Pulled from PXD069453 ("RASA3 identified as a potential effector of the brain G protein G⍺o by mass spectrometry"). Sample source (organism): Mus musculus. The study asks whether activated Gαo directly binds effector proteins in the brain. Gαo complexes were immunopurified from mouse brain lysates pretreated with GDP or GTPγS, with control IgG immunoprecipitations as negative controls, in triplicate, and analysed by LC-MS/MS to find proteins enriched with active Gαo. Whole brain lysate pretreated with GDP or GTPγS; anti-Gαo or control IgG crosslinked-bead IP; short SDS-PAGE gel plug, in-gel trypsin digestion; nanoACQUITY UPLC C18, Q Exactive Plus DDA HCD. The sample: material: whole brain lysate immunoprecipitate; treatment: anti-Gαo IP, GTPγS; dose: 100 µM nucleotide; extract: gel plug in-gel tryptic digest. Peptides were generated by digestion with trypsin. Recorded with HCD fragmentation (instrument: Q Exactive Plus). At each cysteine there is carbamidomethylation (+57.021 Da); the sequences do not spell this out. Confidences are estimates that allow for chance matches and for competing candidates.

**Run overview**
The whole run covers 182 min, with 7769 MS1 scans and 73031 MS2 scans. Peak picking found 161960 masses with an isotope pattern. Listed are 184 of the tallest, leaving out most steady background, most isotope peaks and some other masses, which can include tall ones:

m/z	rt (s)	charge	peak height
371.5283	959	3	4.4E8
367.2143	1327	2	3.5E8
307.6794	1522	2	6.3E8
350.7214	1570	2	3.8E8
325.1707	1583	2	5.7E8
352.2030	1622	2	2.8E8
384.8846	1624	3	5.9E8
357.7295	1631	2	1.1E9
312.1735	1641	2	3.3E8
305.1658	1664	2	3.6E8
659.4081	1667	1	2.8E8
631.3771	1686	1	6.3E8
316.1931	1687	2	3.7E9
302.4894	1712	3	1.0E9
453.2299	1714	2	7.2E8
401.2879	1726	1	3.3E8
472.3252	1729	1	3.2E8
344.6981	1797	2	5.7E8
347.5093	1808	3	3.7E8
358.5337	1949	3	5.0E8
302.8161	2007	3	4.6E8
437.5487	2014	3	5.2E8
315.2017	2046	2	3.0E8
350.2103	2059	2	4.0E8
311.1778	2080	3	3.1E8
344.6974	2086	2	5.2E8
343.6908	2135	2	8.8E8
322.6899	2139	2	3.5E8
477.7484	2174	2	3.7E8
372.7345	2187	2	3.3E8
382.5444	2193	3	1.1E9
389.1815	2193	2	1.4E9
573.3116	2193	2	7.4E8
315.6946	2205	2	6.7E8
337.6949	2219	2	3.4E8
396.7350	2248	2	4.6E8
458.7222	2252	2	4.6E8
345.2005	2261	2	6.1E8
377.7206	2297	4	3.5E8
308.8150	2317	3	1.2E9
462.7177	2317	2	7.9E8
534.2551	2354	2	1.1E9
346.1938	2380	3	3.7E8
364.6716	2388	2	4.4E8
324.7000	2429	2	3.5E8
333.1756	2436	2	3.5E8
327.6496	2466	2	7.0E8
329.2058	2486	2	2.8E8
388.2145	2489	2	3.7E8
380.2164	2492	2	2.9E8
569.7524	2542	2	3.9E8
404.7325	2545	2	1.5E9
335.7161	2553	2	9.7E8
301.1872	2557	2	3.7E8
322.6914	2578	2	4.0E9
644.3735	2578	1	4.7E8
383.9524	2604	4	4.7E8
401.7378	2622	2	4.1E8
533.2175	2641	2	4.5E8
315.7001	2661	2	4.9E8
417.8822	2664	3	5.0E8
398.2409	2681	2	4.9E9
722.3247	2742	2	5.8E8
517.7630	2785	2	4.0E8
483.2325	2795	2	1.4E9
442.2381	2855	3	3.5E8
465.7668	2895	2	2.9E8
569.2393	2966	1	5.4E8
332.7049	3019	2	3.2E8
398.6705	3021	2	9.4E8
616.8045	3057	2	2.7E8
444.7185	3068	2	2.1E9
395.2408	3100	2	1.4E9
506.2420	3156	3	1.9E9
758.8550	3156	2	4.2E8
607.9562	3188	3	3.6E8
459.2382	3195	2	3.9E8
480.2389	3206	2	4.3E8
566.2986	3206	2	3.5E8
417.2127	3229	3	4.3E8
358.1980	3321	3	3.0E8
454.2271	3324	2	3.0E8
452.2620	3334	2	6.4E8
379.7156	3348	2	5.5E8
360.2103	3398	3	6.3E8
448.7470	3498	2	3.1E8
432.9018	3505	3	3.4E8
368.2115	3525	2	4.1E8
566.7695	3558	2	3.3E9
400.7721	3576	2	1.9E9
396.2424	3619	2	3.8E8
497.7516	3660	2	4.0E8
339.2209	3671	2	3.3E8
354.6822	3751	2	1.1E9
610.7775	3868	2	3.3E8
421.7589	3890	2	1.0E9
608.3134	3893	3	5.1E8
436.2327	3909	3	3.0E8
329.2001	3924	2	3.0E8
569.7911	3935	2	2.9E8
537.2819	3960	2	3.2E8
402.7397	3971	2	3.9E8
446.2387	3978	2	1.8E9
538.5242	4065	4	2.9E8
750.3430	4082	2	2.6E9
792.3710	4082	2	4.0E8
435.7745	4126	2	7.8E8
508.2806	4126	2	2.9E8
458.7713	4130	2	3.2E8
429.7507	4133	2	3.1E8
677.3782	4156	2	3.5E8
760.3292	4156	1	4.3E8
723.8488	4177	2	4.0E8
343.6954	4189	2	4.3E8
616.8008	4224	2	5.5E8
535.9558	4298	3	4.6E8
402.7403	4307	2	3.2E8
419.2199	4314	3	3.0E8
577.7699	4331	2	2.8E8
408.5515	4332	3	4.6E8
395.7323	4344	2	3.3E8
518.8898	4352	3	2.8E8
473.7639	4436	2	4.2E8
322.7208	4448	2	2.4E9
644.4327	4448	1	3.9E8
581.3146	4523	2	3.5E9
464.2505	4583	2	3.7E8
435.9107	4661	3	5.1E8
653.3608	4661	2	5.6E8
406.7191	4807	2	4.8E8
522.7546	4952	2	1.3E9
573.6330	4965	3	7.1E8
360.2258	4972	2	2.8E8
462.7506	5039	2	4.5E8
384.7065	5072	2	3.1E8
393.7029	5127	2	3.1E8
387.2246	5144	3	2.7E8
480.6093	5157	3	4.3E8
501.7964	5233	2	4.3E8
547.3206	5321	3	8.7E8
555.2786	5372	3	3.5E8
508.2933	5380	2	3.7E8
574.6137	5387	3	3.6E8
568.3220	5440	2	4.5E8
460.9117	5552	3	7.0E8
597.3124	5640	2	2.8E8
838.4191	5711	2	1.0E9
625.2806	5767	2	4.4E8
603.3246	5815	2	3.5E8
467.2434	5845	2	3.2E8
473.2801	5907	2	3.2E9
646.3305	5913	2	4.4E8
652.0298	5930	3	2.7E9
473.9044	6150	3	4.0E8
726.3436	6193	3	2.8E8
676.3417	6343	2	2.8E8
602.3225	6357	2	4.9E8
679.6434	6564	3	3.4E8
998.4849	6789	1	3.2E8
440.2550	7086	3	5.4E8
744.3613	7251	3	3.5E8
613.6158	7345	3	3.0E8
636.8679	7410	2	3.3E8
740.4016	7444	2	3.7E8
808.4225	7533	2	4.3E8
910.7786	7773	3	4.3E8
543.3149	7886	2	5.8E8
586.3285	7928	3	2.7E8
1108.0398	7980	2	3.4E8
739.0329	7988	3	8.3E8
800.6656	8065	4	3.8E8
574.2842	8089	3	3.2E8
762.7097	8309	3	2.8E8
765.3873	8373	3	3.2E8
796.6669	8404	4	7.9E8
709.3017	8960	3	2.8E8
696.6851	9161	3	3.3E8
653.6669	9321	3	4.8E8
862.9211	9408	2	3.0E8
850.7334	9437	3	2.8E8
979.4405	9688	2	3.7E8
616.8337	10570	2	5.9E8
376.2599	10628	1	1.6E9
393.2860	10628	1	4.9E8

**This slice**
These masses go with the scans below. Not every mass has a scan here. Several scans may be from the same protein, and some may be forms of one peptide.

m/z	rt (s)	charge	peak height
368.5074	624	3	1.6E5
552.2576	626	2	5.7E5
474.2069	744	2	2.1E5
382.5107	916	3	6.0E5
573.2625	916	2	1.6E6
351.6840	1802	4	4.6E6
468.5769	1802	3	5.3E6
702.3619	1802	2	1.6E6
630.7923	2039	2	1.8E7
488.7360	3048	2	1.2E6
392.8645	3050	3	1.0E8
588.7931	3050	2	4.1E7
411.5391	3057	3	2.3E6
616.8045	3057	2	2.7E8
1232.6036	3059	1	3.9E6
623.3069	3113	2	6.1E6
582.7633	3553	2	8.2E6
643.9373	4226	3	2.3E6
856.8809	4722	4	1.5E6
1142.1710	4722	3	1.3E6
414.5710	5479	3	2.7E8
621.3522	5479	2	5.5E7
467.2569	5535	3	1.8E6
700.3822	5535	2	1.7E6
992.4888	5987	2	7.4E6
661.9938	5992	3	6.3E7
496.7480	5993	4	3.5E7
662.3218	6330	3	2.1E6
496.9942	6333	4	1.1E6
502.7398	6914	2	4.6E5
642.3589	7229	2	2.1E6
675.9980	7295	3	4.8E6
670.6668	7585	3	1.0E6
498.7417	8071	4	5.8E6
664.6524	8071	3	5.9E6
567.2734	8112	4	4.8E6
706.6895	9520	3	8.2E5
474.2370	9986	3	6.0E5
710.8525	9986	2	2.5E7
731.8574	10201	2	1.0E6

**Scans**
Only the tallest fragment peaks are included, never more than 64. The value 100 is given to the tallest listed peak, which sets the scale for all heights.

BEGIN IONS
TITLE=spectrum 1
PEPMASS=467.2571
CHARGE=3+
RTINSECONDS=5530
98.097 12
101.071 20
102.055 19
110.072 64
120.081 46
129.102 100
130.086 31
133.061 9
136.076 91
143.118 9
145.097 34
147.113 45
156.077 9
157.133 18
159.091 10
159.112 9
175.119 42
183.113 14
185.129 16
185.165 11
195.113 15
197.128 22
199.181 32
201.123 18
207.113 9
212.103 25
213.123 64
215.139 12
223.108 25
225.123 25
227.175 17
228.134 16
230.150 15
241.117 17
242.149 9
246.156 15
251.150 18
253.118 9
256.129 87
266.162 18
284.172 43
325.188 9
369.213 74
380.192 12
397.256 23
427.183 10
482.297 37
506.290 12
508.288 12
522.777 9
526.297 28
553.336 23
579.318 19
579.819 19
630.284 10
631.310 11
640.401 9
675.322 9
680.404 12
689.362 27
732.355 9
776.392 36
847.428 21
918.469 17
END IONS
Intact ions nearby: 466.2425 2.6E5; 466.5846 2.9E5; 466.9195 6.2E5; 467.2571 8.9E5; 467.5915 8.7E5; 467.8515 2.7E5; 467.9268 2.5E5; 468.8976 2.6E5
Hits:
* [Delta:H(2)C(2)]-TQILAASYELHK	probable
From: Spectrin beta chain, non-erythrocytic 1 (Sptbn1, Q62261)
Peaks accounted for: {"y1 +K": 147.113, "y2 +H": 284.172, "y3 +L": 397.256, "y4 +E": 526.297, "y5 +Y": 689.362, "y6 +S": 776.392, "y7 +A": 847.428, "y8 +A": 918.469, "b2 +[Delta:H(2)C(2)]-TQ": 256.129, "b3 +I": 369.213, "b4 +L": 482.297, "b5 +A": 553.336, "y1-H2O": 129.102, "y1-NH3": 130.086, "y2-H2O": 266.162, "y4-H2O": 508.288, "a2": 228.134, "internal-LA-CO": 157.133, "internal-LA": 185.129, "internal-IL-CO": 199.181, "internal-IL": 227.175, "internal-QI": 242.149, "internal-LH": 251.150, "internal-ELH": 380.192, "imm Q": 101.071, "imm E": 102.055, "imm H": 110.072, "imm Y": 136.076}

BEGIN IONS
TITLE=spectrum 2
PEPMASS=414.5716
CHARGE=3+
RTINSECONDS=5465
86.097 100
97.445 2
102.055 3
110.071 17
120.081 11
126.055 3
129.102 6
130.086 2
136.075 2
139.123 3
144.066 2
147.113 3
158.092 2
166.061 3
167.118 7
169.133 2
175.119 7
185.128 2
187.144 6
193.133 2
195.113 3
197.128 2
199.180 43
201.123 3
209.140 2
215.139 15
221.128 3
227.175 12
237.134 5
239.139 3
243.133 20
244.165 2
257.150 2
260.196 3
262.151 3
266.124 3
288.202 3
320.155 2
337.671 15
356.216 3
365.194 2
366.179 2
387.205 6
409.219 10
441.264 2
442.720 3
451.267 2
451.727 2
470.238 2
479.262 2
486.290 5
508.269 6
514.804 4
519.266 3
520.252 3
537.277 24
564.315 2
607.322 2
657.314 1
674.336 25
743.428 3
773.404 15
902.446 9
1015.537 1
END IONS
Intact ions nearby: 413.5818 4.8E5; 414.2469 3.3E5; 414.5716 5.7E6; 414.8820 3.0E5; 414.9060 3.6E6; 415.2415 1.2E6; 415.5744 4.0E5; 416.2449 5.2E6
Hits:
* LILEVHQFSR	confident
From: Spectrin beta chain, non-erythrocytic 1 (Sptbn1, Q62261)
Peaks accounted for: {"y1 +R": 175.119, "y2 +S": 262.151, "y3 +F": 409.219, "y4 +Q": 537.277, "y5 +H": 674.336, "y5(2+)": 337.671, "y6 +V": 773.404, "y6(2+)": 387.205, "y7 +E": 902.446, "y7(2+)": 451.727, "y8 +L": 1015.537, "y8(2+)": 508.269, "b2 +LI": 227.175, "y1-NH3": 158.092, "y4-H2O": 519.266, "y4-NH3": 520.252, "y5-NH3": 657.314, "y7-H2O(2+)": 442.720, "a2": 199.180, "internal-VH-CO": 209.140, "internal-LE-CO": 215.139, "internal-VH": 237.134, "internal-LE": 243.133, "internal-HQ": 266.124, "internal-ILE": 356.216, "internal-VHQ": 365.194, "internal-EVH": 366.179, "internal-LEVH": 479.262, "imm L/I": 86.097, "imm E": 102.055, "imm H": 110.071, "imm F": 120.081}

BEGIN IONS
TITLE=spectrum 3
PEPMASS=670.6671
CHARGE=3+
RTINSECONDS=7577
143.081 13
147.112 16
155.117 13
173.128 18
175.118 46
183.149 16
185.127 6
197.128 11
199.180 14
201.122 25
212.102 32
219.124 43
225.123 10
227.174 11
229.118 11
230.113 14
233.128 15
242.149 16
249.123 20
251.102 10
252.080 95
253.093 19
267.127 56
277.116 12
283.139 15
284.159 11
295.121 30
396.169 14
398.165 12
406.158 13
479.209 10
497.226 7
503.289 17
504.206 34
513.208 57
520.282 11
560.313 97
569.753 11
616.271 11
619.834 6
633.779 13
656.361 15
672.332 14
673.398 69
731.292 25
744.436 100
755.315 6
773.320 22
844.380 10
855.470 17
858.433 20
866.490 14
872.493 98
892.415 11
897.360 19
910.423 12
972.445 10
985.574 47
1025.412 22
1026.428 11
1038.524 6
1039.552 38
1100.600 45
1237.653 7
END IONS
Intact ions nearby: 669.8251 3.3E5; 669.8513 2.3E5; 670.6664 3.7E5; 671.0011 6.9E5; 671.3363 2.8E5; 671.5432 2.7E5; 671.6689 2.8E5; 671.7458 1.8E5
Hits:
* [Delta:H(2)C(2)]-MHTTFEHDIQALGTQVR	likely
From: Spectrin beta chain, non-erythrocytic 1 (Sptbn1, Q62261), if the peptide is right
Peaks accounted for: {"y1 +R": 175.118, "y4 +TQV": 503.289, "y5 +G": 560.313, "y6 +L": 673.398, "y7 +A": 744.436, "y8 +Q": 872.493, "y9 +I": 985.574, "y10 +D": 1100.600, "y11 +H": 1237.653, "y15(2+)": 858.433, "b2 +[Delta:H(2)C(2)]-MH": 295.121, "b3 +T": 396.169, "b6 +TFE": 773.320, "b8 +HD": 1025.412, "b8(2+)": 513.208, "b9(2+) +I": 569.753, "b10(2+) +Q": 633.779, "y6-NH3": 656.361, "y8-NH3": 855.470, "b4-H2O": 479.209, "b6-H2O": 755.315, "b8-H2O(2+)": 504.206, "a2": 267.127, "internal-AL": 185.127, "internal-DI-CO": 201.122, "internal-TQ-H2O": 212.102, "internal-DI": 229.118, "internal-TQ": 230.113, "internal-IQ": 242.149, "internal-TF": 249.123, "internal-HD": 253.093, "internal-FE": 277.116}

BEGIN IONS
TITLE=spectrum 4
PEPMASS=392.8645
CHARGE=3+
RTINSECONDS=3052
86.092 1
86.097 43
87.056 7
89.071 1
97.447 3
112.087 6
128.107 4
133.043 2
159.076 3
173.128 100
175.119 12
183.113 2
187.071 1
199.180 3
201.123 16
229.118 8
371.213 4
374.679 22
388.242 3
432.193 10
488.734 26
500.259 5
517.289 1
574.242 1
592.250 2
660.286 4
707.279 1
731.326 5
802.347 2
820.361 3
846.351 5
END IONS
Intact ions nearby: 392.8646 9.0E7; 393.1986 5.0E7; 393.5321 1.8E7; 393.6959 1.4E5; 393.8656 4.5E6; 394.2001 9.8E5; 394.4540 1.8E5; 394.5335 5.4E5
Hits:
* SLLDACEGRR	confident
From: Spectrin beta chain, non-erythrocytic 1 (Sptbn1, Q62261)
Peaks accounted for: {"y1 +R": 175.119, "y3 +GR": 388.242, "y6(2+) +ACE": 374.679, "y7(2+) +D": 432.193, "y8(2+) +L": 488.734, "b2 +SL": 201.123, "y3-NH3": 371.213, "y4-NH3": 500.259, "y5-NH3": 660.286, "y6-NH3": 731.326, "b2-H2O": 183.113, "a2": 173.128, "internal-DA-CO": 159.076, "internal-DA": 187.071, "internal-LD": 229.118, "imm L/I": 86.097, "imm R-NH3": 112.087, "imm C(cam)": 133.043}

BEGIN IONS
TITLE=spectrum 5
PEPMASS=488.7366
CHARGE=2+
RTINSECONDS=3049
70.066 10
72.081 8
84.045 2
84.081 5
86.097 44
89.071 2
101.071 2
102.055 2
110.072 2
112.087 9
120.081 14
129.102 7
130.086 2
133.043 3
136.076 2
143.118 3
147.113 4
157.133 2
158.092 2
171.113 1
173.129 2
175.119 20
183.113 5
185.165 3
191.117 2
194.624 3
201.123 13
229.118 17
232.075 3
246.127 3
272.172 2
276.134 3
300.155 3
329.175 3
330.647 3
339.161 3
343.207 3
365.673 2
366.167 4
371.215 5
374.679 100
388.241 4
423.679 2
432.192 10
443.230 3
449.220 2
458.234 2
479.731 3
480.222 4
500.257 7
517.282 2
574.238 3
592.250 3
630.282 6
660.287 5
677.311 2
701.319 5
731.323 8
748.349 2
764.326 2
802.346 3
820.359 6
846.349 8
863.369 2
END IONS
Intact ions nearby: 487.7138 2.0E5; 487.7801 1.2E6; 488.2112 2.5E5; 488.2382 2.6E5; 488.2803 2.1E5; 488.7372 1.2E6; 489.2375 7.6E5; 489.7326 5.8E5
Compared with scan 4, this peptide measures about 200.11 Da lighter. Recurring here: that scan's y1, y3, y6(2+) and y7(2+).
Hits:
* LDACEGRR	confident
From: Spectrin beta chain, non-erythrocytic 1 (Sptbn1, Q62261)
Peaks accounted for: {"y1 +R": 175.119, "y3 +GR": 388.241, "y4 +E": 517.282, "y5 +C": 677.311, "y5(2+)": 339.161, "y6 +A": 748.349, "y6(2+)": 374.679, "y7 +D": 863.369, "y7(2+)": 432.192, "b2 +LD": 229.118, "b3 +A": 300.155, "b7": 802.346, "y1-NH3": 158.092, "y3-NH3": 371.215, "y4-NH3": 500.257, "y5-NH3": 660.287, "y5-NH3(2+)": 330.647, "y6-NH3": 731.323, "y6-H2O(2+)": 365.673, "y6-NH3(2+)": 366.167, "y7-NH3": 846.349, "y7-NH3(2+)": 423.679, "a2": 201.123, "precursor-H2O(2+)": 479.731, "precursor-NH3(2+)": 480.222, "internal-AC": 232.075, "imm E-H2O": 84.045, "imm L/I": 86.097, "imm E": 102.055, "imm R-NH3": 112.087, "imm C(cam)": 133.043}

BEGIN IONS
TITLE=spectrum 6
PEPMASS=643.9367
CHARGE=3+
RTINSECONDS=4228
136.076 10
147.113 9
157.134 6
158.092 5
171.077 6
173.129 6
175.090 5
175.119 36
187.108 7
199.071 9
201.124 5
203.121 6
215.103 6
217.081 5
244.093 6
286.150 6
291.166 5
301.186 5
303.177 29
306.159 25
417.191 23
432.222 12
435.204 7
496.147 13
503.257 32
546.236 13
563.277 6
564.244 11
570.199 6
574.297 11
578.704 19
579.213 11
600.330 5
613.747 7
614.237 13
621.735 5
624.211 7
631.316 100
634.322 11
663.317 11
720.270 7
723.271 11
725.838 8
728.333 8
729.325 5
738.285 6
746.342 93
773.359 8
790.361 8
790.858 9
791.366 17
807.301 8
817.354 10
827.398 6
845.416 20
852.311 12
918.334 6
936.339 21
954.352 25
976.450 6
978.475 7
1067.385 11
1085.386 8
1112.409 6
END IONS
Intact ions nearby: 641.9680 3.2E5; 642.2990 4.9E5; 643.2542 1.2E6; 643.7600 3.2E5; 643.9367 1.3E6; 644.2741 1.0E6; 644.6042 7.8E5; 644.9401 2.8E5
Hits:
* M[Oxidation]AGTMETSEMVN[Deamidated]GAAEQR	possible
* MAGTM[Oxidation]ETSEMVN[Deamidated]GAAEQR	possible
These differ only in where the modification sits.
From: Spectrin beta chain, non-erythrocytic 1 (Sptbn1, Q62261)
Fragments explained for the first candidate: {"y1 +R": 175.119, "y2 +Q": 303.177, "y3 +E": 432.222, "y4 +A": 503.257, "y5 +A": 574.297, "y6 +G": 631.316, "y7 +N[Deamidated]": 746.342, "y8 +V": 845.416, "y9 +M": 976.450, "b7": 738.285, "b9 +SE": 954.352, "b10 +M": 1085.386, "y1-NH3": 158.092, "y2-NH3": 286.150, "y7-H2O": 728.333, "y7-NH3": 729.325, "y8-H2O": 827.398, "b7-H2O": 720.270, "b8-H2O": 807.301, "b9-H2O": 936.339, "b10-H2O": 1067.385, "internal-VN[Deamidated]-CO": 187.108, "internal-SE-H2O": 199.071, "internal-VN[Deamidated]": 215.103, "internal-SE": 217.081, "internal-N[Deamidated]GA": 244.093}

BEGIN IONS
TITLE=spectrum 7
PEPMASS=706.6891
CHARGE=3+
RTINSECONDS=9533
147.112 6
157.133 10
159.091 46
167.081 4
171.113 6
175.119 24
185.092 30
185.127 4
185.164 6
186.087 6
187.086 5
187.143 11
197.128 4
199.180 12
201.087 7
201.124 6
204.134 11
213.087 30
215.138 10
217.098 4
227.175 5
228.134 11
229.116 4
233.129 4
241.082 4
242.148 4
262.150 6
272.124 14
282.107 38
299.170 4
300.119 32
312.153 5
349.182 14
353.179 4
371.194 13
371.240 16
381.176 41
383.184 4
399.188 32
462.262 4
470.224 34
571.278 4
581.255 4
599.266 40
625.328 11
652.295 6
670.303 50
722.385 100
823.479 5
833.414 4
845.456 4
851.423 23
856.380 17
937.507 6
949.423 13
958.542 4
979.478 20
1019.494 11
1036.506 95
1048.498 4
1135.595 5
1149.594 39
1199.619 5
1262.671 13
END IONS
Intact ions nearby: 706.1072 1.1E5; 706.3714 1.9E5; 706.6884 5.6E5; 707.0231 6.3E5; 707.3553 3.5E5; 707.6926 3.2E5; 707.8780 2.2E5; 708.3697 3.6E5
Hits:
* [Delta:H(2)C(2)]-DASVAEAWLLGQEPYLSSR	probable
From: Spectrin beta chain, non-erythrocytic 1 (Sptbn1, Q62261)
Peaks accounted for: {"y1 +R": 175.119, "y2 +S": 262.150, "y3 +S": 349.182, "y4 +L": 462.262, "y5 +Y": 625.328, "y6 +P": 722.385, "y7 +E": 851.423, "y8 +Q": 979.478, "y9 +G": 1036.506, "y10 +L": 1149.594, "y11 +L": 1262.671, "b2 +[Delta:H(2)C(2)]-DA": 213.087, "b3 +S": 300.119, "b4 +V": 399.188, "b5 +A": 470.224, "b6 +E": 599.266, "b7 +A": 670.303, "b8 +W": 856.380, "y6-NH3(2+)": 353.179, "y7-H2O": 833.414, "b3-H2O": 282.107, "b4-H2O": 381.176, "b6-H2O": 581.255, "b7-H2O": 652.295, "a2": 185.092, "a3": 272.124, "a4": 371.194, "internal-VA": 171.113, "internal-GQ": 186.087, "internal-LL-CO": 199.180, "internal-AE": 201.087, "internal-LS": 201.124, "internal-LL": 227.175, "internal-LGQ": 299.170, "imm W": 159.091}

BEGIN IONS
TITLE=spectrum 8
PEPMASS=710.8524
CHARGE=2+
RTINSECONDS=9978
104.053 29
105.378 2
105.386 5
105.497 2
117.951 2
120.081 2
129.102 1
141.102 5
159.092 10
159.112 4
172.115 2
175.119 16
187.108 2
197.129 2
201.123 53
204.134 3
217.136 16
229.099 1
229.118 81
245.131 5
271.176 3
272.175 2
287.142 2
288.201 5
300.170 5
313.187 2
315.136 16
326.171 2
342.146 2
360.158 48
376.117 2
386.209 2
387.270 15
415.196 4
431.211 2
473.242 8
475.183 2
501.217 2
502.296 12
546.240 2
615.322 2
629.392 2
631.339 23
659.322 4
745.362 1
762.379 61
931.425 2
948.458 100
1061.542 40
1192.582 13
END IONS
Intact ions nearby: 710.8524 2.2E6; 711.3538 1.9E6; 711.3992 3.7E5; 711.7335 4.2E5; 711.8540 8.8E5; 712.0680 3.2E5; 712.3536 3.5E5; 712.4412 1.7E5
Hits:
* DLMLWMEDVIR	confident
From: Spectrin beta chain, non-erythrocytic 1 (Sptbn1, Q62261)
Peaks accounted for: {"y1 +R": 175.119, "y2 +I": 288.201, "y3 +V": 387.270, "y4 +D": 502.296, "y5 +E": 631.339, "y6 +M": 762.379, "y7 +W": 948.458, "y8 +L": 1061.542, "y9 +M": 1192.582, "b2 +DL": 229.118, "b3 +M": 360.158, "b4 +L": 473.242, "b5 +W": 659.322, "y2-NH3": 271.176, "y7-NH3": 931.425, "b3-H2O": 342.146, "a2": 201.123, "internal-LM-CO": 217.136, "internal-LM": 245.131, "internal-LW-CO": 272.175, "internal-LW": 300.170, "internal-MED": 376.117, "internal-MLW": 431.211, "internal-MEDV": 475.183, "imm M": 104.053, "imm W": 159.092}

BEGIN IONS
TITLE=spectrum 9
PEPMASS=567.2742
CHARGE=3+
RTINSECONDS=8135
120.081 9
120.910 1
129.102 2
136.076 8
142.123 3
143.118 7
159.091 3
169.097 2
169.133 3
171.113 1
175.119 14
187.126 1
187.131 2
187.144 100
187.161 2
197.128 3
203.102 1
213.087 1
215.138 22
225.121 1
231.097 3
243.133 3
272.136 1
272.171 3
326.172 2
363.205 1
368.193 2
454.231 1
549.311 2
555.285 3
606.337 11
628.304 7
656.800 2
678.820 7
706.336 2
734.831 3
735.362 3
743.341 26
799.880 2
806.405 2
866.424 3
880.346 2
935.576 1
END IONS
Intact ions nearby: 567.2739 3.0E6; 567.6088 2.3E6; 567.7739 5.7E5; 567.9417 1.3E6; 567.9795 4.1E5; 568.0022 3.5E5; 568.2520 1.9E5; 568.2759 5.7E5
Hits: no confident match

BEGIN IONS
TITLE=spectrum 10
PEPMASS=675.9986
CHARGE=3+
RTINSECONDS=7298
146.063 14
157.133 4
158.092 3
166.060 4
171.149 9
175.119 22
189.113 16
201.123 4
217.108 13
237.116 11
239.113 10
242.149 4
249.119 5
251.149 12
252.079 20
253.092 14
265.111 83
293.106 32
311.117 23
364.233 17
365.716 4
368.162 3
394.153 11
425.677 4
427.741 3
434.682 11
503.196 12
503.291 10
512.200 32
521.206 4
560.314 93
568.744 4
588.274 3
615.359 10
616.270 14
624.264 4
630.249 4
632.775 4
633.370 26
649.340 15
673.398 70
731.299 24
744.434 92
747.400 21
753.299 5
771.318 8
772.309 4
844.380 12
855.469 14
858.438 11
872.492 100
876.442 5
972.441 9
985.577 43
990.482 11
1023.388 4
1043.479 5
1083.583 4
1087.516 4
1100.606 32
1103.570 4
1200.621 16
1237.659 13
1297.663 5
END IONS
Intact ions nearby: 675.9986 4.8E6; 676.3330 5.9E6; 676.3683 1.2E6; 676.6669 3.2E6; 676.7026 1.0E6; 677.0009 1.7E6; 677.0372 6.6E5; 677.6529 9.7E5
Hits:
* [Acetyl]-MHTTFEHDIQALGTQVR	likely
From: Spectrin beta chain, non-erythrocytic 1 (Sptbn1, Q62261), if the peptide is right
Peaks accounted for: {"y1 +R": 175.119, "y4 +TQV": 503.291, "y5 +G": 560.314, "y6 +L": 673.398, "y7 +A": 744.434, "y8 +Q": 872.492, "y9 +I": 985.577, "y10 +D": 1100.606, "y11 +H": 1237.659, "y15(2+)": 858.438, "b2 +[Acetyl]-MH": 311.117, "b8(2+)": 521.206, "y1-NH3": 158.092, "y8-NH3": 855.469, "y8-H2O(2+)": 427.741, "y10-NH3": 1083.583, "b2-H2O": 293.106, "b3-H2O": 394.153, "b6-H2O": 771.318, "b8-H2O": 1023.388, "b8-H2O(2+)": 512.200, "b9-H2O(2+)": 568.744, "b10-H2O(2+)": 632.775, "a1": 146.063, "internal-HT": 239.113, "internal-IQ": 242.149, "internal-HD": 253.092}

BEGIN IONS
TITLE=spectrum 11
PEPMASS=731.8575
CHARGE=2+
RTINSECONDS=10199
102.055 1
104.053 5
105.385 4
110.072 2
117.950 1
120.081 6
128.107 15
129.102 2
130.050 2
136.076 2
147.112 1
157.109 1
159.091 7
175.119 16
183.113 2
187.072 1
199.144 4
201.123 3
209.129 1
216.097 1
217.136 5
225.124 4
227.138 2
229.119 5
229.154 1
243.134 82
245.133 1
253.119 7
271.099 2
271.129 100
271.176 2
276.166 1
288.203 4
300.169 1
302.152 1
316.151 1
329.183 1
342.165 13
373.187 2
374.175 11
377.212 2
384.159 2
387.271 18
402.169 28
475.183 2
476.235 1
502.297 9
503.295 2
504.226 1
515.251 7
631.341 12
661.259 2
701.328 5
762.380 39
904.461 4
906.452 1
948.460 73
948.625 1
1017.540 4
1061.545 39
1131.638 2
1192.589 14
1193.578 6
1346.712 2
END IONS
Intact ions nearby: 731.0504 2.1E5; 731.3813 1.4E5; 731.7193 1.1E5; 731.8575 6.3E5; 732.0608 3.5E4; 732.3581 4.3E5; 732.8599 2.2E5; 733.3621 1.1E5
Relative to scan 8, this peptide measures about 42.01 Da heavier. The peaks in common include that scan's y2, y3, y4, y5, y6, y7, y8 and y9. Moved by the same mass: that scan's b2 to 271.129, b3 to 402.169, b4 to 515.251, b5 to 701.328.
Hits:
* [Acetyl]-DLMLWMEDVIR	likely
From: Spectrin beta chain, non-erythrocytic 1 (Sptbn1, Q62261), if the peptide is right
Peaks accounted for: {"y1 +R": 175.119, "y2 +I": 288.203, "y3 +V": 387.271, "y4 +D": 502.297, "y5 +E": 631.341, "y6 +M": 762.380, "y7 +W": 948.460, "y8 +L": 1061.545, "y9 +M": 1192.589, "b2 +[Acetyl]-DL": 271.129, "b3 +M": 402.169, "b4 +L": 515.251, "b5 +W": 701.328, "y1-H2O": 157.109, "y2-NH3": 271.176, "b2-H2O": 253.119, "b3-H2O": 384.159, "a1": 130.050, "a2": 243.134, "a3": 374.175, "internal-LM-CO": 217.136, "internal-LM": 245.133, "internal-LW": 300.169, "internal-MEDV": 475.183, "imm E": 102.055, "imm M": 104.053, "imm W": 159.091}

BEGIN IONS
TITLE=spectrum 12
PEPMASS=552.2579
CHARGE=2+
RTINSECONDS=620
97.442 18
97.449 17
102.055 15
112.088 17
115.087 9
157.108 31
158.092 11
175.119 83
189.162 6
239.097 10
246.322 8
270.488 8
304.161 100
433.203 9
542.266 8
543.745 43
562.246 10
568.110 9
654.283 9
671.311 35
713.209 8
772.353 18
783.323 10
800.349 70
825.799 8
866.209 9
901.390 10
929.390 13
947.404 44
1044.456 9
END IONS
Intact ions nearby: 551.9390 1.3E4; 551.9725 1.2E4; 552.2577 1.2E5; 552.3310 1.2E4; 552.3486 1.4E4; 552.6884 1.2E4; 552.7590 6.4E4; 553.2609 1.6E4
Hits:
* RQQEEEER	confident
From: Spectrin beta chain, non-erythrocytic 1 (Sptbn1, Q62261)
Peaks accounted for: {"y1 +R": 175.119, "y2 +E": 304.161, "y3 +E": 433.203, "y4 +E": 562.246, "y7 +QQE": 947.404, "b4": 542.266, "b5 +E": 671.311, "b6 +E": 800.349, "b7 +E": 929.390, "y1-H2O": 157.108, "y1-NH3": 158.092, "b5-NH3": 654.283, "b6-NH3": 783.323, "a6": 772.353, "precursor-NH3(2+)": 543.745, "imm E": 102.055, "imm R-NH3": 112.088}

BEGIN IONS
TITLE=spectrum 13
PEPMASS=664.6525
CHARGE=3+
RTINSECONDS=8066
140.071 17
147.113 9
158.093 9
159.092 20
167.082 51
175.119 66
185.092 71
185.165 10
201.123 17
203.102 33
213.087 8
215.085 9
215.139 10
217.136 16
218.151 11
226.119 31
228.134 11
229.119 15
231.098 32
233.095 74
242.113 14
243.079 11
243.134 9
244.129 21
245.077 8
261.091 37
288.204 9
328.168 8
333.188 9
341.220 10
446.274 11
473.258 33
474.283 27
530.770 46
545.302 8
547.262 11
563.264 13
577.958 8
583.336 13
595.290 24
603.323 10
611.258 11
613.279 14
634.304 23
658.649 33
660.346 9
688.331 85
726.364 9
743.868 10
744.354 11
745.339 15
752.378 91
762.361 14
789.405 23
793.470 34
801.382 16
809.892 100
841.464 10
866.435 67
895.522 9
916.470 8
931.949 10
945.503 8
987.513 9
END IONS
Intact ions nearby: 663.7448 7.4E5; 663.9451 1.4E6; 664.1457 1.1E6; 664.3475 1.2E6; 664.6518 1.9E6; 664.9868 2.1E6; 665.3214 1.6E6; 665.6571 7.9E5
Hits:
* EMIDKWEDRWEWLR	confident
From: Spectrin beta chain, non-erythrocytic 1 (Sptbn1, Q62261)
Peaks accounted for: {"y1 +R": 175.119, "y2 +L": 288.204, "y3 +W": 474.283, "y4 +E": 603.323, "y5 +W": 789.405, "y6 +R": 945.503, "y6(2+)": 473.258, "y7(2+) +D": 530.770, "y8(2+) +E": 595.290, "y9(2+) +W": 688.331, "y10(2+) +K": 752.378, "y11(2+) +D": 809.892, "y12(2+) +I": 866.435, "y12(3+)": 577.958, "y13(2+) +M": 931.949, "b2 +EM": 261.091, "y1-NH3": 158.093, "y10-NH3(2+)": 743.868, "y11-NH3(2+)": 801.382, "b2-H2O": 243.079, "a2": 233.095, "precursor-H2O(3+)": 658.649, "internal-ID-CO": 201.123, "internal-ID": 229.119, "internal-DK": 244.129, "internal-ED": 245.077, "imm W": 159.092}

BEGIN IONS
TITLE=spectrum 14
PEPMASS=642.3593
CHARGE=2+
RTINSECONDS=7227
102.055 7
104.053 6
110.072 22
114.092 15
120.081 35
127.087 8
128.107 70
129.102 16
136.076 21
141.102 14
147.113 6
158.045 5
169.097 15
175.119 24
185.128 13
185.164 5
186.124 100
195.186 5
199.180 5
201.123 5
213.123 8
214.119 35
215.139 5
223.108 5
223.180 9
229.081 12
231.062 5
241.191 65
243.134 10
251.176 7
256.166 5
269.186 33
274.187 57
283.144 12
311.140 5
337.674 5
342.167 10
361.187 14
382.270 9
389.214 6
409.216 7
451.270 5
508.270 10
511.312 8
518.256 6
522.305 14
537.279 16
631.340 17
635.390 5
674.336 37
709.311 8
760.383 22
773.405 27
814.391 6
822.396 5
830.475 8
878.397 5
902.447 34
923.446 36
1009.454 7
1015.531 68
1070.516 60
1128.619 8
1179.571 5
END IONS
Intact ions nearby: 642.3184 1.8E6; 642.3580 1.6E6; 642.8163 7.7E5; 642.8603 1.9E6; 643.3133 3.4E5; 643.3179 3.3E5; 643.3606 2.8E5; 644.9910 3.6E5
Relative to scan 2, this peptide measures about 42.01 Da heavier. The peaks in common include that scan's y3, y4, y5, y5(2+), y6, y7, y8 and y8(2+). Moved by the same mass: that scan's b2 to 269.186.
Hits:
* [Acetyl]-LILEVHQFSR	likely
From: Spectrin beta chain, non-erythrocytic 1 (Sptbn1, Q62261), if the peptide is right
Peaks accounted for: {"y1 +R": 175.119, "y3 +FS": 409.216, "y4 +Q": 537.279, "y5 +H": 674.336, "y5(2+)": 337.674, "y6 +V": 773.405, "y7 +E": 902.447, "y8 +L": 1015.531, "y8(2+)": 508.270, "y9 +I": 1128.619, "b2 +[Acetyl]-LI": 269.186, "b3 +L": 382.270, "b4 +E": 511.312, "b2-H2O": 251.176, "a1": 128.107, "a2": 241.191, "internal-LE-CO": 215.139, "internal-LE": 243.134, "imm E": 102.055, "imm H": 110.072, "imm F": 120.081}

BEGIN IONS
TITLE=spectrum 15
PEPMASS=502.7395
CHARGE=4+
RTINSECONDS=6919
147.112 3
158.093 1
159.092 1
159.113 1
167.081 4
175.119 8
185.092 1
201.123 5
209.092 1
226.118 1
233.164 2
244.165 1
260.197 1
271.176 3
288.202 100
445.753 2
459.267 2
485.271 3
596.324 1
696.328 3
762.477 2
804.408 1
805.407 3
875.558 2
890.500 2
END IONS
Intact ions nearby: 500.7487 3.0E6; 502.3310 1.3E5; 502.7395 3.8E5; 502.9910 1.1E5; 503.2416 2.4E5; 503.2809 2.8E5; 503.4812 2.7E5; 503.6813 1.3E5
Hits:
* EMIDKWEDRW[Oxidation]EWLR	unlikely
* EMIDKWEDRWEW[Oxidation]LR	unlikely
These differ only in where the modification sits.
From: Spectrin beta chain, non-erythrocytic 1 (Sptbn1, Q62261), if the peptide is right
Fragments explained for the first candidate: {"y1 +R": 175.119, "y2 +L": 288.202, "y5 +W[Oxidation]EW": 805.407, "y9(2+)": 696.328, "y1-NH3": 158.093, "y2-NH3": 271.176, "imm W": 159.092}

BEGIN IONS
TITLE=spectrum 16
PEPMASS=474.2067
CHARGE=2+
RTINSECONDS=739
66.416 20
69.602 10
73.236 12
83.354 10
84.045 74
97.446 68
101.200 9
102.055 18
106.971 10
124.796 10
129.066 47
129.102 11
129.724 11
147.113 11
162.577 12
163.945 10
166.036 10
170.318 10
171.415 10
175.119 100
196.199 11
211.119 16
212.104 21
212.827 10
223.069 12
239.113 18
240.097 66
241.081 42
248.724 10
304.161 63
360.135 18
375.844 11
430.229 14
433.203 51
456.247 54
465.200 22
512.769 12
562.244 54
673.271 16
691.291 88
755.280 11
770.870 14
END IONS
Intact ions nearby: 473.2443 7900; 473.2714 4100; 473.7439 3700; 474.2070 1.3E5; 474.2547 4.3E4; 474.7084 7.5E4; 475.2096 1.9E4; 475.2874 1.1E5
Relative to scan 12, the neutral mass is about 156.10 Da lighter. The peaks in common include scan 12's y1, y2, y3 and y4.
Hits:
* QQEEEER	confident
From: Spectrin beta chain, non-erythrocytic 1 (Sptbn1, Q62261) (or a close relative)
Peaks accounted for: {"y1 +R": 175.119, "y2 +E": 304.161, "y3 +E": 433.203, "y4 +E": 562.244, "y5 +E": 691.291, "y5-H2O": 673.271, "b2-H2O": 239.113, "b2-NH3": 240.097, "b6-H2O": 755.280, "precursor-H2O(2+)": 465.200, "imm E-H2O": 84.045, "imm E": 102.055}

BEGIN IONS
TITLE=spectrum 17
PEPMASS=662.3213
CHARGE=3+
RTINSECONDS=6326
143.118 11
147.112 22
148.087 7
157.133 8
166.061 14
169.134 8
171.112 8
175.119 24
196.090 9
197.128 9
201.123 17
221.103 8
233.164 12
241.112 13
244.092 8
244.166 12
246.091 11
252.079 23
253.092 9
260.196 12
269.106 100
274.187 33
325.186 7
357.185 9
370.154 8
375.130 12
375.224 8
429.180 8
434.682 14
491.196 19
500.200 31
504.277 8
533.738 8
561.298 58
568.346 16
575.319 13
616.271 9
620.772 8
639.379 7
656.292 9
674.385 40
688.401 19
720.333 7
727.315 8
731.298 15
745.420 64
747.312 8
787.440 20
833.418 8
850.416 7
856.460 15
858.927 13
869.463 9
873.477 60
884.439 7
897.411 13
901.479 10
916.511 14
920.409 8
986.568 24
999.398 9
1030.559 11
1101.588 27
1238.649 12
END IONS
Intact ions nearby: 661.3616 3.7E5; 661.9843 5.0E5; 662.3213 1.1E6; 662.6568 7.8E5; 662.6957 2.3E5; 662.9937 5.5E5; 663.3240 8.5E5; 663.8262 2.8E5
Hits:
* MHTTFEHDIQALGTQ[Deamidated]VR	confident
From: Spectrin beta chain, non-erythrocytic 1 (Sptbn1, Q62261)
Peaks accounted for: {"y1 +R": 175.119, "y2 +V": 274.187, "y4 +TQ[Deamidated]": 504.277, "y5 +G": 561.298, "y6 +L": 674.385, "y7 +A": 745.420, "y8 +Q": 873.477, "y9 +I": 986.568, "y10 +D": 1101.588, "y11 +H": 1238.649, "y15(2+)": 858.927, "b2 +MH": 269.106, "b3 +T": 370.154, "b6 +TFE": 747.312, "b8 +HD": 999.398, "b8(2+)": 500.200, "b10(2+) +IQ": 620.772, "b11(2+) +A": 656.292, "y15-NH3(2+)": 850.416, "b8-H2O(2+)": 491.196, "b16-NH3(2+)": 897.411, "a2": 241.112, "internal-LG-CO": 143.118, "internal-LG": 171.112, "internal-HD": 253.092}

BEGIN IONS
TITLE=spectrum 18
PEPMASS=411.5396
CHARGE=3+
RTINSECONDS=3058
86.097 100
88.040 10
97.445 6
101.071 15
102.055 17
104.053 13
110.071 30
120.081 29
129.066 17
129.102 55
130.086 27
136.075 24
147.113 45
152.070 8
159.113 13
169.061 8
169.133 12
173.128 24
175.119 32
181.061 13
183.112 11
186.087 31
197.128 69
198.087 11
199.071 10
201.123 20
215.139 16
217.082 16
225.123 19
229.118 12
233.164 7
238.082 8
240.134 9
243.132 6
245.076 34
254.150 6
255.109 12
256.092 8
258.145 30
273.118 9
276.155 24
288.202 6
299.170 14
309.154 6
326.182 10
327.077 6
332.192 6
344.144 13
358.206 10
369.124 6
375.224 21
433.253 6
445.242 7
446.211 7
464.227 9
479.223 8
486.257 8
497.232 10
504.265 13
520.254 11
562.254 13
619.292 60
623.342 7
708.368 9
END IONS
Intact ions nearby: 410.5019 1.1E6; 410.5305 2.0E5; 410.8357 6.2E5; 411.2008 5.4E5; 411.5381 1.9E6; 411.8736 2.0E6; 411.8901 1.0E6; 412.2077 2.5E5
Hits:
* EIGQSVDEVEK	confident
From: Spectrin beta chain, non-erythrocytic 1 (Sptbn1, Q62261)
Peaks accounted for: {"y1 +K": 147.113, "y2 +E": 276.155, "y3 +V": 375.224, "y4 +E": 504.265, "y5 +D": 619.292, "b2 +EI": 243.132, "y1-H2O": 129.102, "y1-NH3": 130.086, "y2-H2O": 258.145, "y4-H2O": 486.257, "b2-H2O": 225.123, "b5-H2O": 497.232, "a1": 102.055, "a2": 215.139, "internal-GQS-H2O": 255.109, "internal-GQS": 273.118, "internal-IGQ": 299.170, "internal-VDE": 344.144, "imm L/I": 86.097, "imm D": 88.040, "imm Q": 101.071}

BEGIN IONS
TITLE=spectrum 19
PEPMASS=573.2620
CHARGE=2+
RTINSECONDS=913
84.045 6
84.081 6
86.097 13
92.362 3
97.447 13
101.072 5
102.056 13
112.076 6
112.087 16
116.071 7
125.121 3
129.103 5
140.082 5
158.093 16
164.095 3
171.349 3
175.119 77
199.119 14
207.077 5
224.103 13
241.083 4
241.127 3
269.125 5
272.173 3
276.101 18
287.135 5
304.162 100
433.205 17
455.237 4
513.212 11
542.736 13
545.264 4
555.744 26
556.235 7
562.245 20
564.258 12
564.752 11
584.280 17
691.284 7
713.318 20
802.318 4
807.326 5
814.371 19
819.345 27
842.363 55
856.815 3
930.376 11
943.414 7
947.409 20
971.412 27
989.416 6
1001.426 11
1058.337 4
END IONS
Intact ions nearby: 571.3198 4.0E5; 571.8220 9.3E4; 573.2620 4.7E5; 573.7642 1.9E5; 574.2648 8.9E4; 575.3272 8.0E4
Against scan 12, this peptide measures about 42.01 Da heavier. Recurring here: scan 12's y1, y2, y3, y4 and y7. Moved by the same mass: that scan's b4 to 584.280, b5 to 713.318, b6 to 842.363, b7 to 971.412.
Hits:
* [Acetyl]-RQQEEEER	probable
From: Spectrin beta chain, non-erythrocytic 1 (Sptbn1, Q62261)
Peaks accounted for: {"y1 +R": 175.119, "y2 +E": 304.162, "y3 +E": 433.205, "y4 +E": 562.245, "y5 +E": 691.284, "y6 +Q": 819.345, "y7 +Q": 947.409, "b1 +[Acetyl]-R": 199.119, "b3 +QQ": 455.237, "b4 +E": 584.280, "b5 +E": 713.318, "b6 +E": 842.363, "b7 +E": 971.412, "y1-NH3": 158.093, "y2-NH3": 287.135, "y6-NH3": 802.318, "y7-NH3": 930.376, "a6": 814.371, "a7": 943.414, "precursor-H2O(2+)": 564.258, "precursor-NH3(2+)": 564.752, "imm E-H2O": 84.045, "imm Q": 101.072, "imm E": 102.056, "imm R-NH3": 112.087}

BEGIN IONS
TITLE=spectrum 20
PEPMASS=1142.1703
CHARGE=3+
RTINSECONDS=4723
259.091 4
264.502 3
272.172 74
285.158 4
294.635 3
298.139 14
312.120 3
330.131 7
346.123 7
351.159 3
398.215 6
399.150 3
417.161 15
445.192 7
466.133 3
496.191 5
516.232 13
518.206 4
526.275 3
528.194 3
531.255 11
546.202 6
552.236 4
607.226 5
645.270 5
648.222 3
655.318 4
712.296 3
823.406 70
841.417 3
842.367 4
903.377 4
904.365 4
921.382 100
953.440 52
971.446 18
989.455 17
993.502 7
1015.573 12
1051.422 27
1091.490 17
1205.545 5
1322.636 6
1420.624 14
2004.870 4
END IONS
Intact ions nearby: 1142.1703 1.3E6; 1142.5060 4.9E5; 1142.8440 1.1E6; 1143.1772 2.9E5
Hits:
* VSEEAESQQWDTSKGDQVSQNGLPAEQGS[Phospho]PR	probable
From: Spectrin beta chain, non-erythrocytic 1 (Sptbn1, Q62261)
Peaks accounted for: {"y2 +PR": 272.172, "y4 +GS[Phospho]": 496.191, "y8": 921.382, "y10 +GL": 1091.490, "y13 +SQN": 1420.624, "b4": 445.192, "b5 +A": 516.232, "b6 +E": 645.270, "b18": 2004.870, "y4-H3PO4": 398.215, "y5-H3PO4": 526.275, "y5-NH3": 607.226, "y6-H3PO4": 655.318, "y8-H3PO4": 823.406, "y8-H2O": 903.377, "y8-NH3": 904.365, "y10-H3PO4": 993.502, "y13-H3PO4": 1322.636, "b3-H2O": 298.139, "internal-EE": 259.091, "internal-NGL": 285.158, "internal-EEA-H2O": 312.120, "internal-EEA": 330.131, "internal-SEE": 346.123, "internal-SEEA": 417.161}

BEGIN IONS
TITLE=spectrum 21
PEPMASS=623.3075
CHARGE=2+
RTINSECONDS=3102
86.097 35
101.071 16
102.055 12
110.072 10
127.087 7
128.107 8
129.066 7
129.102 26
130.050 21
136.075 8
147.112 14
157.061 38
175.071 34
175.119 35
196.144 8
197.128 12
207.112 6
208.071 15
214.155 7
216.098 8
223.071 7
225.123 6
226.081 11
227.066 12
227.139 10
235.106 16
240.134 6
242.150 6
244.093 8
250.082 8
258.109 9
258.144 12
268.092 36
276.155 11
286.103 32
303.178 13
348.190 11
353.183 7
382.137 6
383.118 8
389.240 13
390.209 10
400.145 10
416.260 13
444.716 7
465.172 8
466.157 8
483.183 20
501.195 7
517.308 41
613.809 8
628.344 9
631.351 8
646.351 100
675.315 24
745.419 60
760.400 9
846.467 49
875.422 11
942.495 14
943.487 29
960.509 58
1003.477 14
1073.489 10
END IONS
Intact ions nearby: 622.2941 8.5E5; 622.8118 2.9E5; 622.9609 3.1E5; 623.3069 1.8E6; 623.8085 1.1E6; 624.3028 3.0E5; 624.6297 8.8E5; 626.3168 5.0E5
Hits:
* [Acetyl]-DQNTVETLQR	likely
From: Spectrin beta chain, non-erythrocytic 1 (Sptbn1, Q62261), if the peptide is right
Peaks accounted for: {"y1 +R": 175.119, "y2 +Q": 303.178, "y3 +L": 416.260, "y4 +T": 517.308, "y5 +E": 646.351, "y6 +V": 745.419, "y7 +T": 846.467, "y8 +N": 960.509, "b2 +[Acetyl]-DQ": 286.103, "b3 +N": 400.145, "b4 +T": 501.195, "y5-H2O": 628.344, "y8-H2O": 942.495, "y8-NH3": 943.487, "b2-H2O": 268.092, "b3-H2O": 382.137, "b3-NH3": 383.118, "b4-H2O": 483.183, "a1": 130.050, "a2": 258.109, "internal-LQ-CO": 214.155, "internal-NT": 216.098, "internal-LQ": 242.150, "imm L/I": 86.097, "imm Q": 101.071, "imm E": 102.055}

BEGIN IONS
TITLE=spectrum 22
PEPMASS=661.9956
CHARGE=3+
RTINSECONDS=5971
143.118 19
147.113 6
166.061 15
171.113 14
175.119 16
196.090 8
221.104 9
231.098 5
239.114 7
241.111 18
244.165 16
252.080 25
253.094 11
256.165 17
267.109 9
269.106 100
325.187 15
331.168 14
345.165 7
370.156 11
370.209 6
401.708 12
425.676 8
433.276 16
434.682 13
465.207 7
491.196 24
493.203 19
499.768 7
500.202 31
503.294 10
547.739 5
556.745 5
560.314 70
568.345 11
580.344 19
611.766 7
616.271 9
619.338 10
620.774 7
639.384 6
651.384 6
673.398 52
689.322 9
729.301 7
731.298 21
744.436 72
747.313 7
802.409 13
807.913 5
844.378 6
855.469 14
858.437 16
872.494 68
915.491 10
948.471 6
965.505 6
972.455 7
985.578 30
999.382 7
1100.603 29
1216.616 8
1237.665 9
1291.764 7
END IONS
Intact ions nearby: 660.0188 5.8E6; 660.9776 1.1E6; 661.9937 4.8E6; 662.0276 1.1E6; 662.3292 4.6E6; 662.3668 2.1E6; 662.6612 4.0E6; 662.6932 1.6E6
Relative to scan 17, this peptide measures about 0.98 Da lighter. The peaks in common include scan 17's b2, b3, b6, b8(2+), b10(2+) and y1. Moved by the same mass: scan 17's y4 to 503.294, y5 to 560.314, y6 to 673.398, y7 to 744.436, y8 to 872.494.
Hits:
* MHTTFEHDIQALGTQVR	confident
From: Spectrin beta chain, non-erythrocytic 1 (Sptbn1, Q62261)
Peaks accounted for: {"y1 +R": 175.119, "y4 +TQV": 503.294, "y5 +G": 560.314, "y6 +L": 673.398, "y7 +A": 744.436, "y8 +Q": 872.494, "y9 +I": 985.578, "y10 +D": 1100.603, "y11 +H": 1237.665, "y11(2+)": 619.338, "y14(2+) +TFE": 807.913, "y15(2+) +T": 858.437, "b2 +MH": 269.106, "b3 +T": 370.156, "b6 +TFE": 747.313, "b8(2+) +HD": 500.202, "b9(2+) +I": 556.745, "b10(2+) +Q": 620.774, "y8-NH3": 855.469, "b6-H2O": 729.301, "b8-H2O(2+)": 491.196, "b9-H2O(2+)": 547.739, "b10-H2O(2+)": 611.766, "a2": 241.111, "internal-LG-CO": 143.118, "internal-LG": 171.113, "internal-HT-H2O": 221.104, "internal-HT": 239.114, "internal-HD": 253.094, "internal-EH": 267.109, "internal-QALG": 370.209}

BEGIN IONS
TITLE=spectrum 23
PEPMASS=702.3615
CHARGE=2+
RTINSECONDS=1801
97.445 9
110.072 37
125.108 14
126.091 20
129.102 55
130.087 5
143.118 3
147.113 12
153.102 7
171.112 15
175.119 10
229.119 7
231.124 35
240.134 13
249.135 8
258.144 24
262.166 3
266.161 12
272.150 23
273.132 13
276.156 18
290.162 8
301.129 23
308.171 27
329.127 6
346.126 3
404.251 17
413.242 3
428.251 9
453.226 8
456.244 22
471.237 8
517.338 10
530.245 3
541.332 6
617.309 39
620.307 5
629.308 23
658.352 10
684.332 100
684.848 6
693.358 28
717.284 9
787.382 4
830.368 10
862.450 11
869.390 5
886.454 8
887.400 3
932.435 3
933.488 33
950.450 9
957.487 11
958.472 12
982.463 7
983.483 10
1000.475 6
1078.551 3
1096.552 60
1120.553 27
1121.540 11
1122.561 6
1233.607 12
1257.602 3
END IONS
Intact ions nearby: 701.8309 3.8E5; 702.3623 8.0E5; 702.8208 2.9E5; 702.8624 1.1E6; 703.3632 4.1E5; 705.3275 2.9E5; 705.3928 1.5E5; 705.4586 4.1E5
Hits:
* [Acetyl]-KHYASEEIKEK	probable
From: Spectrin beta chain, non-erythrocytic 1 (Sptbn1, Q62261)
Peaks accounted for: {"y1 +K": 147.113, "y2 +E": 276.156, "y3 +K": 404.251, "y4 +I": 517.338, "y7 +SEE": 862.450, "y8 +A": 933.488, "y9 +Y": 1096.552, "y10 +H": 1233.607, "y10(2+)": 617.309, "b1 +[Acetyl]-K": 171.112, "b2 +H": 308.171, "b3 +Y": 471.237, "b5 +AS": 629.308, "b7 +EE": 887.400, "b8 +I": 1000.475, "b10 +KE": 1257.602, "y1-H2O": 129.102, "y1-NH3": 130.087, "y2-H2O": 258.144, "y9-H2O": 1078.551, "b2-H2O": 290.162, "b3-H2O": 453.226, "b7-H2O": 869.390, "b8-H2O": 982.463, "b10-H2O(2+)": 620.307, "a1": 143.118, "precursor-H2O(2+)": 693.358, "internal-HY-CO": 273.132, "internal-HY": 301.129, "internal-SEE": 346.126, "imm H": 110.072}

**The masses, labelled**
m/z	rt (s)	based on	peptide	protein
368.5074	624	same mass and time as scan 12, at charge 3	RQQEEEER	Sptbn1
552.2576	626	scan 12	RQQEEEER	Sptbn1
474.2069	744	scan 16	QQEEEER	Sptbn1 (or a close relative)
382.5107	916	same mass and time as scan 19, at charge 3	[Acetyl]-RQQEEEER	Sptbn1
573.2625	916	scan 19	[Acetyl]-RQQEEEER	Sptbn1
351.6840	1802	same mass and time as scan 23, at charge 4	[Acetyl]-KHYASEEIKEK	Sptbn1
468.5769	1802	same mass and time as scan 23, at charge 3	[Acetyl]-KHYASEEIKEK	Sptbn1
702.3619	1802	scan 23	[Acetyl]-KHYASEEIKEK	Sptbn1
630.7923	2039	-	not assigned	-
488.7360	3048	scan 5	LDACEGRR	Sptbn1
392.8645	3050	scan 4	SLLDACEGRR	Sptbn1
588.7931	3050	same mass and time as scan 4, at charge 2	SLLDACEGRR	Sptbn1
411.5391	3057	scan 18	EIGQSVDEVEK	Sptbn1
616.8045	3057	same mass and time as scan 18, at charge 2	EIGQSVDEVEK	Sptbn1
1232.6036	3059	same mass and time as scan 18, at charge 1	EIGQSVDEVEK	Sptbn1
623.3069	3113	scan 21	[Acetyl]-DQNTVETLQR (uncertain)	Sptbn1, if the peptide is right
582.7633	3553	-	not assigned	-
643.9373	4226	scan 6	M[Oxidation]AGTMETSEMVN[Deamidated]GAAEQR (site uncertain)	Sptbn1
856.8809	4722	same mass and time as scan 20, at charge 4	VSEEAESQQWDTSKGDQVSQNGLPAEQGS[Phospho]PR	Sptbn1
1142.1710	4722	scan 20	VSEEAESQQWDTSKGDQVSQNGLPAEQGS[Phospho]PR	Sptbn1
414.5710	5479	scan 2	LILEVHQFSR	Sptbn1
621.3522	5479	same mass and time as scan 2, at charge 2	LILEVHQFSR	Sptbn1
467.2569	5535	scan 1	[Delta:H(2)C(2)]-TQILAASYELHK	Sptbn1
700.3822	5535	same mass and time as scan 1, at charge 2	[Delta:H(2)C(2)]-TQILAASYELHK	Sptbn1
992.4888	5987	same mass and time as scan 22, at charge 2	MHTTFEHDIQALGTQVR	Sptbn1
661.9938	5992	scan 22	MHTTFEHDIQALGTQVR	Sptbn1
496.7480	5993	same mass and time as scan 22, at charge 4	MHTTFEHDIQALGTQVR	Sptbn1
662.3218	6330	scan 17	MHTTFEHDIQALGTQ[Deamidated]VR	Sptbn1
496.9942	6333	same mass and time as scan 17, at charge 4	MHTTFEHDIQALGTQ[Deamidated]VR	Sptbn1
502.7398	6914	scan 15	EMIDKWEDRW[Oxidation]EWLR (only a guess)	Sptbn1, if the peptide is right
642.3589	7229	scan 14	[Acetyl]-LILEVHQFSR (uncertain)	Sptbn1, if the peptide is right
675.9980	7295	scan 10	[Acetyl]-MHTTFEHDIQALGTQVR (uncertain)	Sptbn1, if the peptide is right
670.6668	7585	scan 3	[Delta:H(2)C(2)]-MHTTFEHDIQALGTQVR (uncertain)	Sptbn1, if the peptide is right
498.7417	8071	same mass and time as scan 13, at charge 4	EMIDKWEDRWEWLR	Sptbn1
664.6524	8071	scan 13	EMIDKWEDRWEWLR	Sptbn1
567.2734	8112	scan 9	not assigned	-
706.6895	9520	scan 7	[Delta:H(2)C(2)]-DASVAEAWLLGQEPYLSSR	Sptbn1
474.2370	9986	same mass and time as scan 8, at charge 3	DLMLWMEDVIR	Sptbn1
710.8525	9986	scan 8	DLMLWMEDVIR	Sptbn1
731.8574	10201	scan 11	[Acetyl]-DLMLWMEDVIR (uncertain)	Sptbn1, if the peptide is right

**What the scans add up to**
- Scans 1, 2, 4, 5, 6, 7, 8, 12, 13, 16, 17, 18, 19, 20, 22 and 23: 14 peptides of Spectrin beta chain, non-erythrocytic 1 (Sptbn1, Q62261). These scans cover residues 1798-1809, 1845-1861, 1895-1904, 1922-1932, 1981-1991, 2001-2054, 2089-2096 and 2109-2157 of its 2363 residues. 1 of the peptides could also come from a close relative. Scans 3, 10, 11, 14, 15 and 21 may belong here too.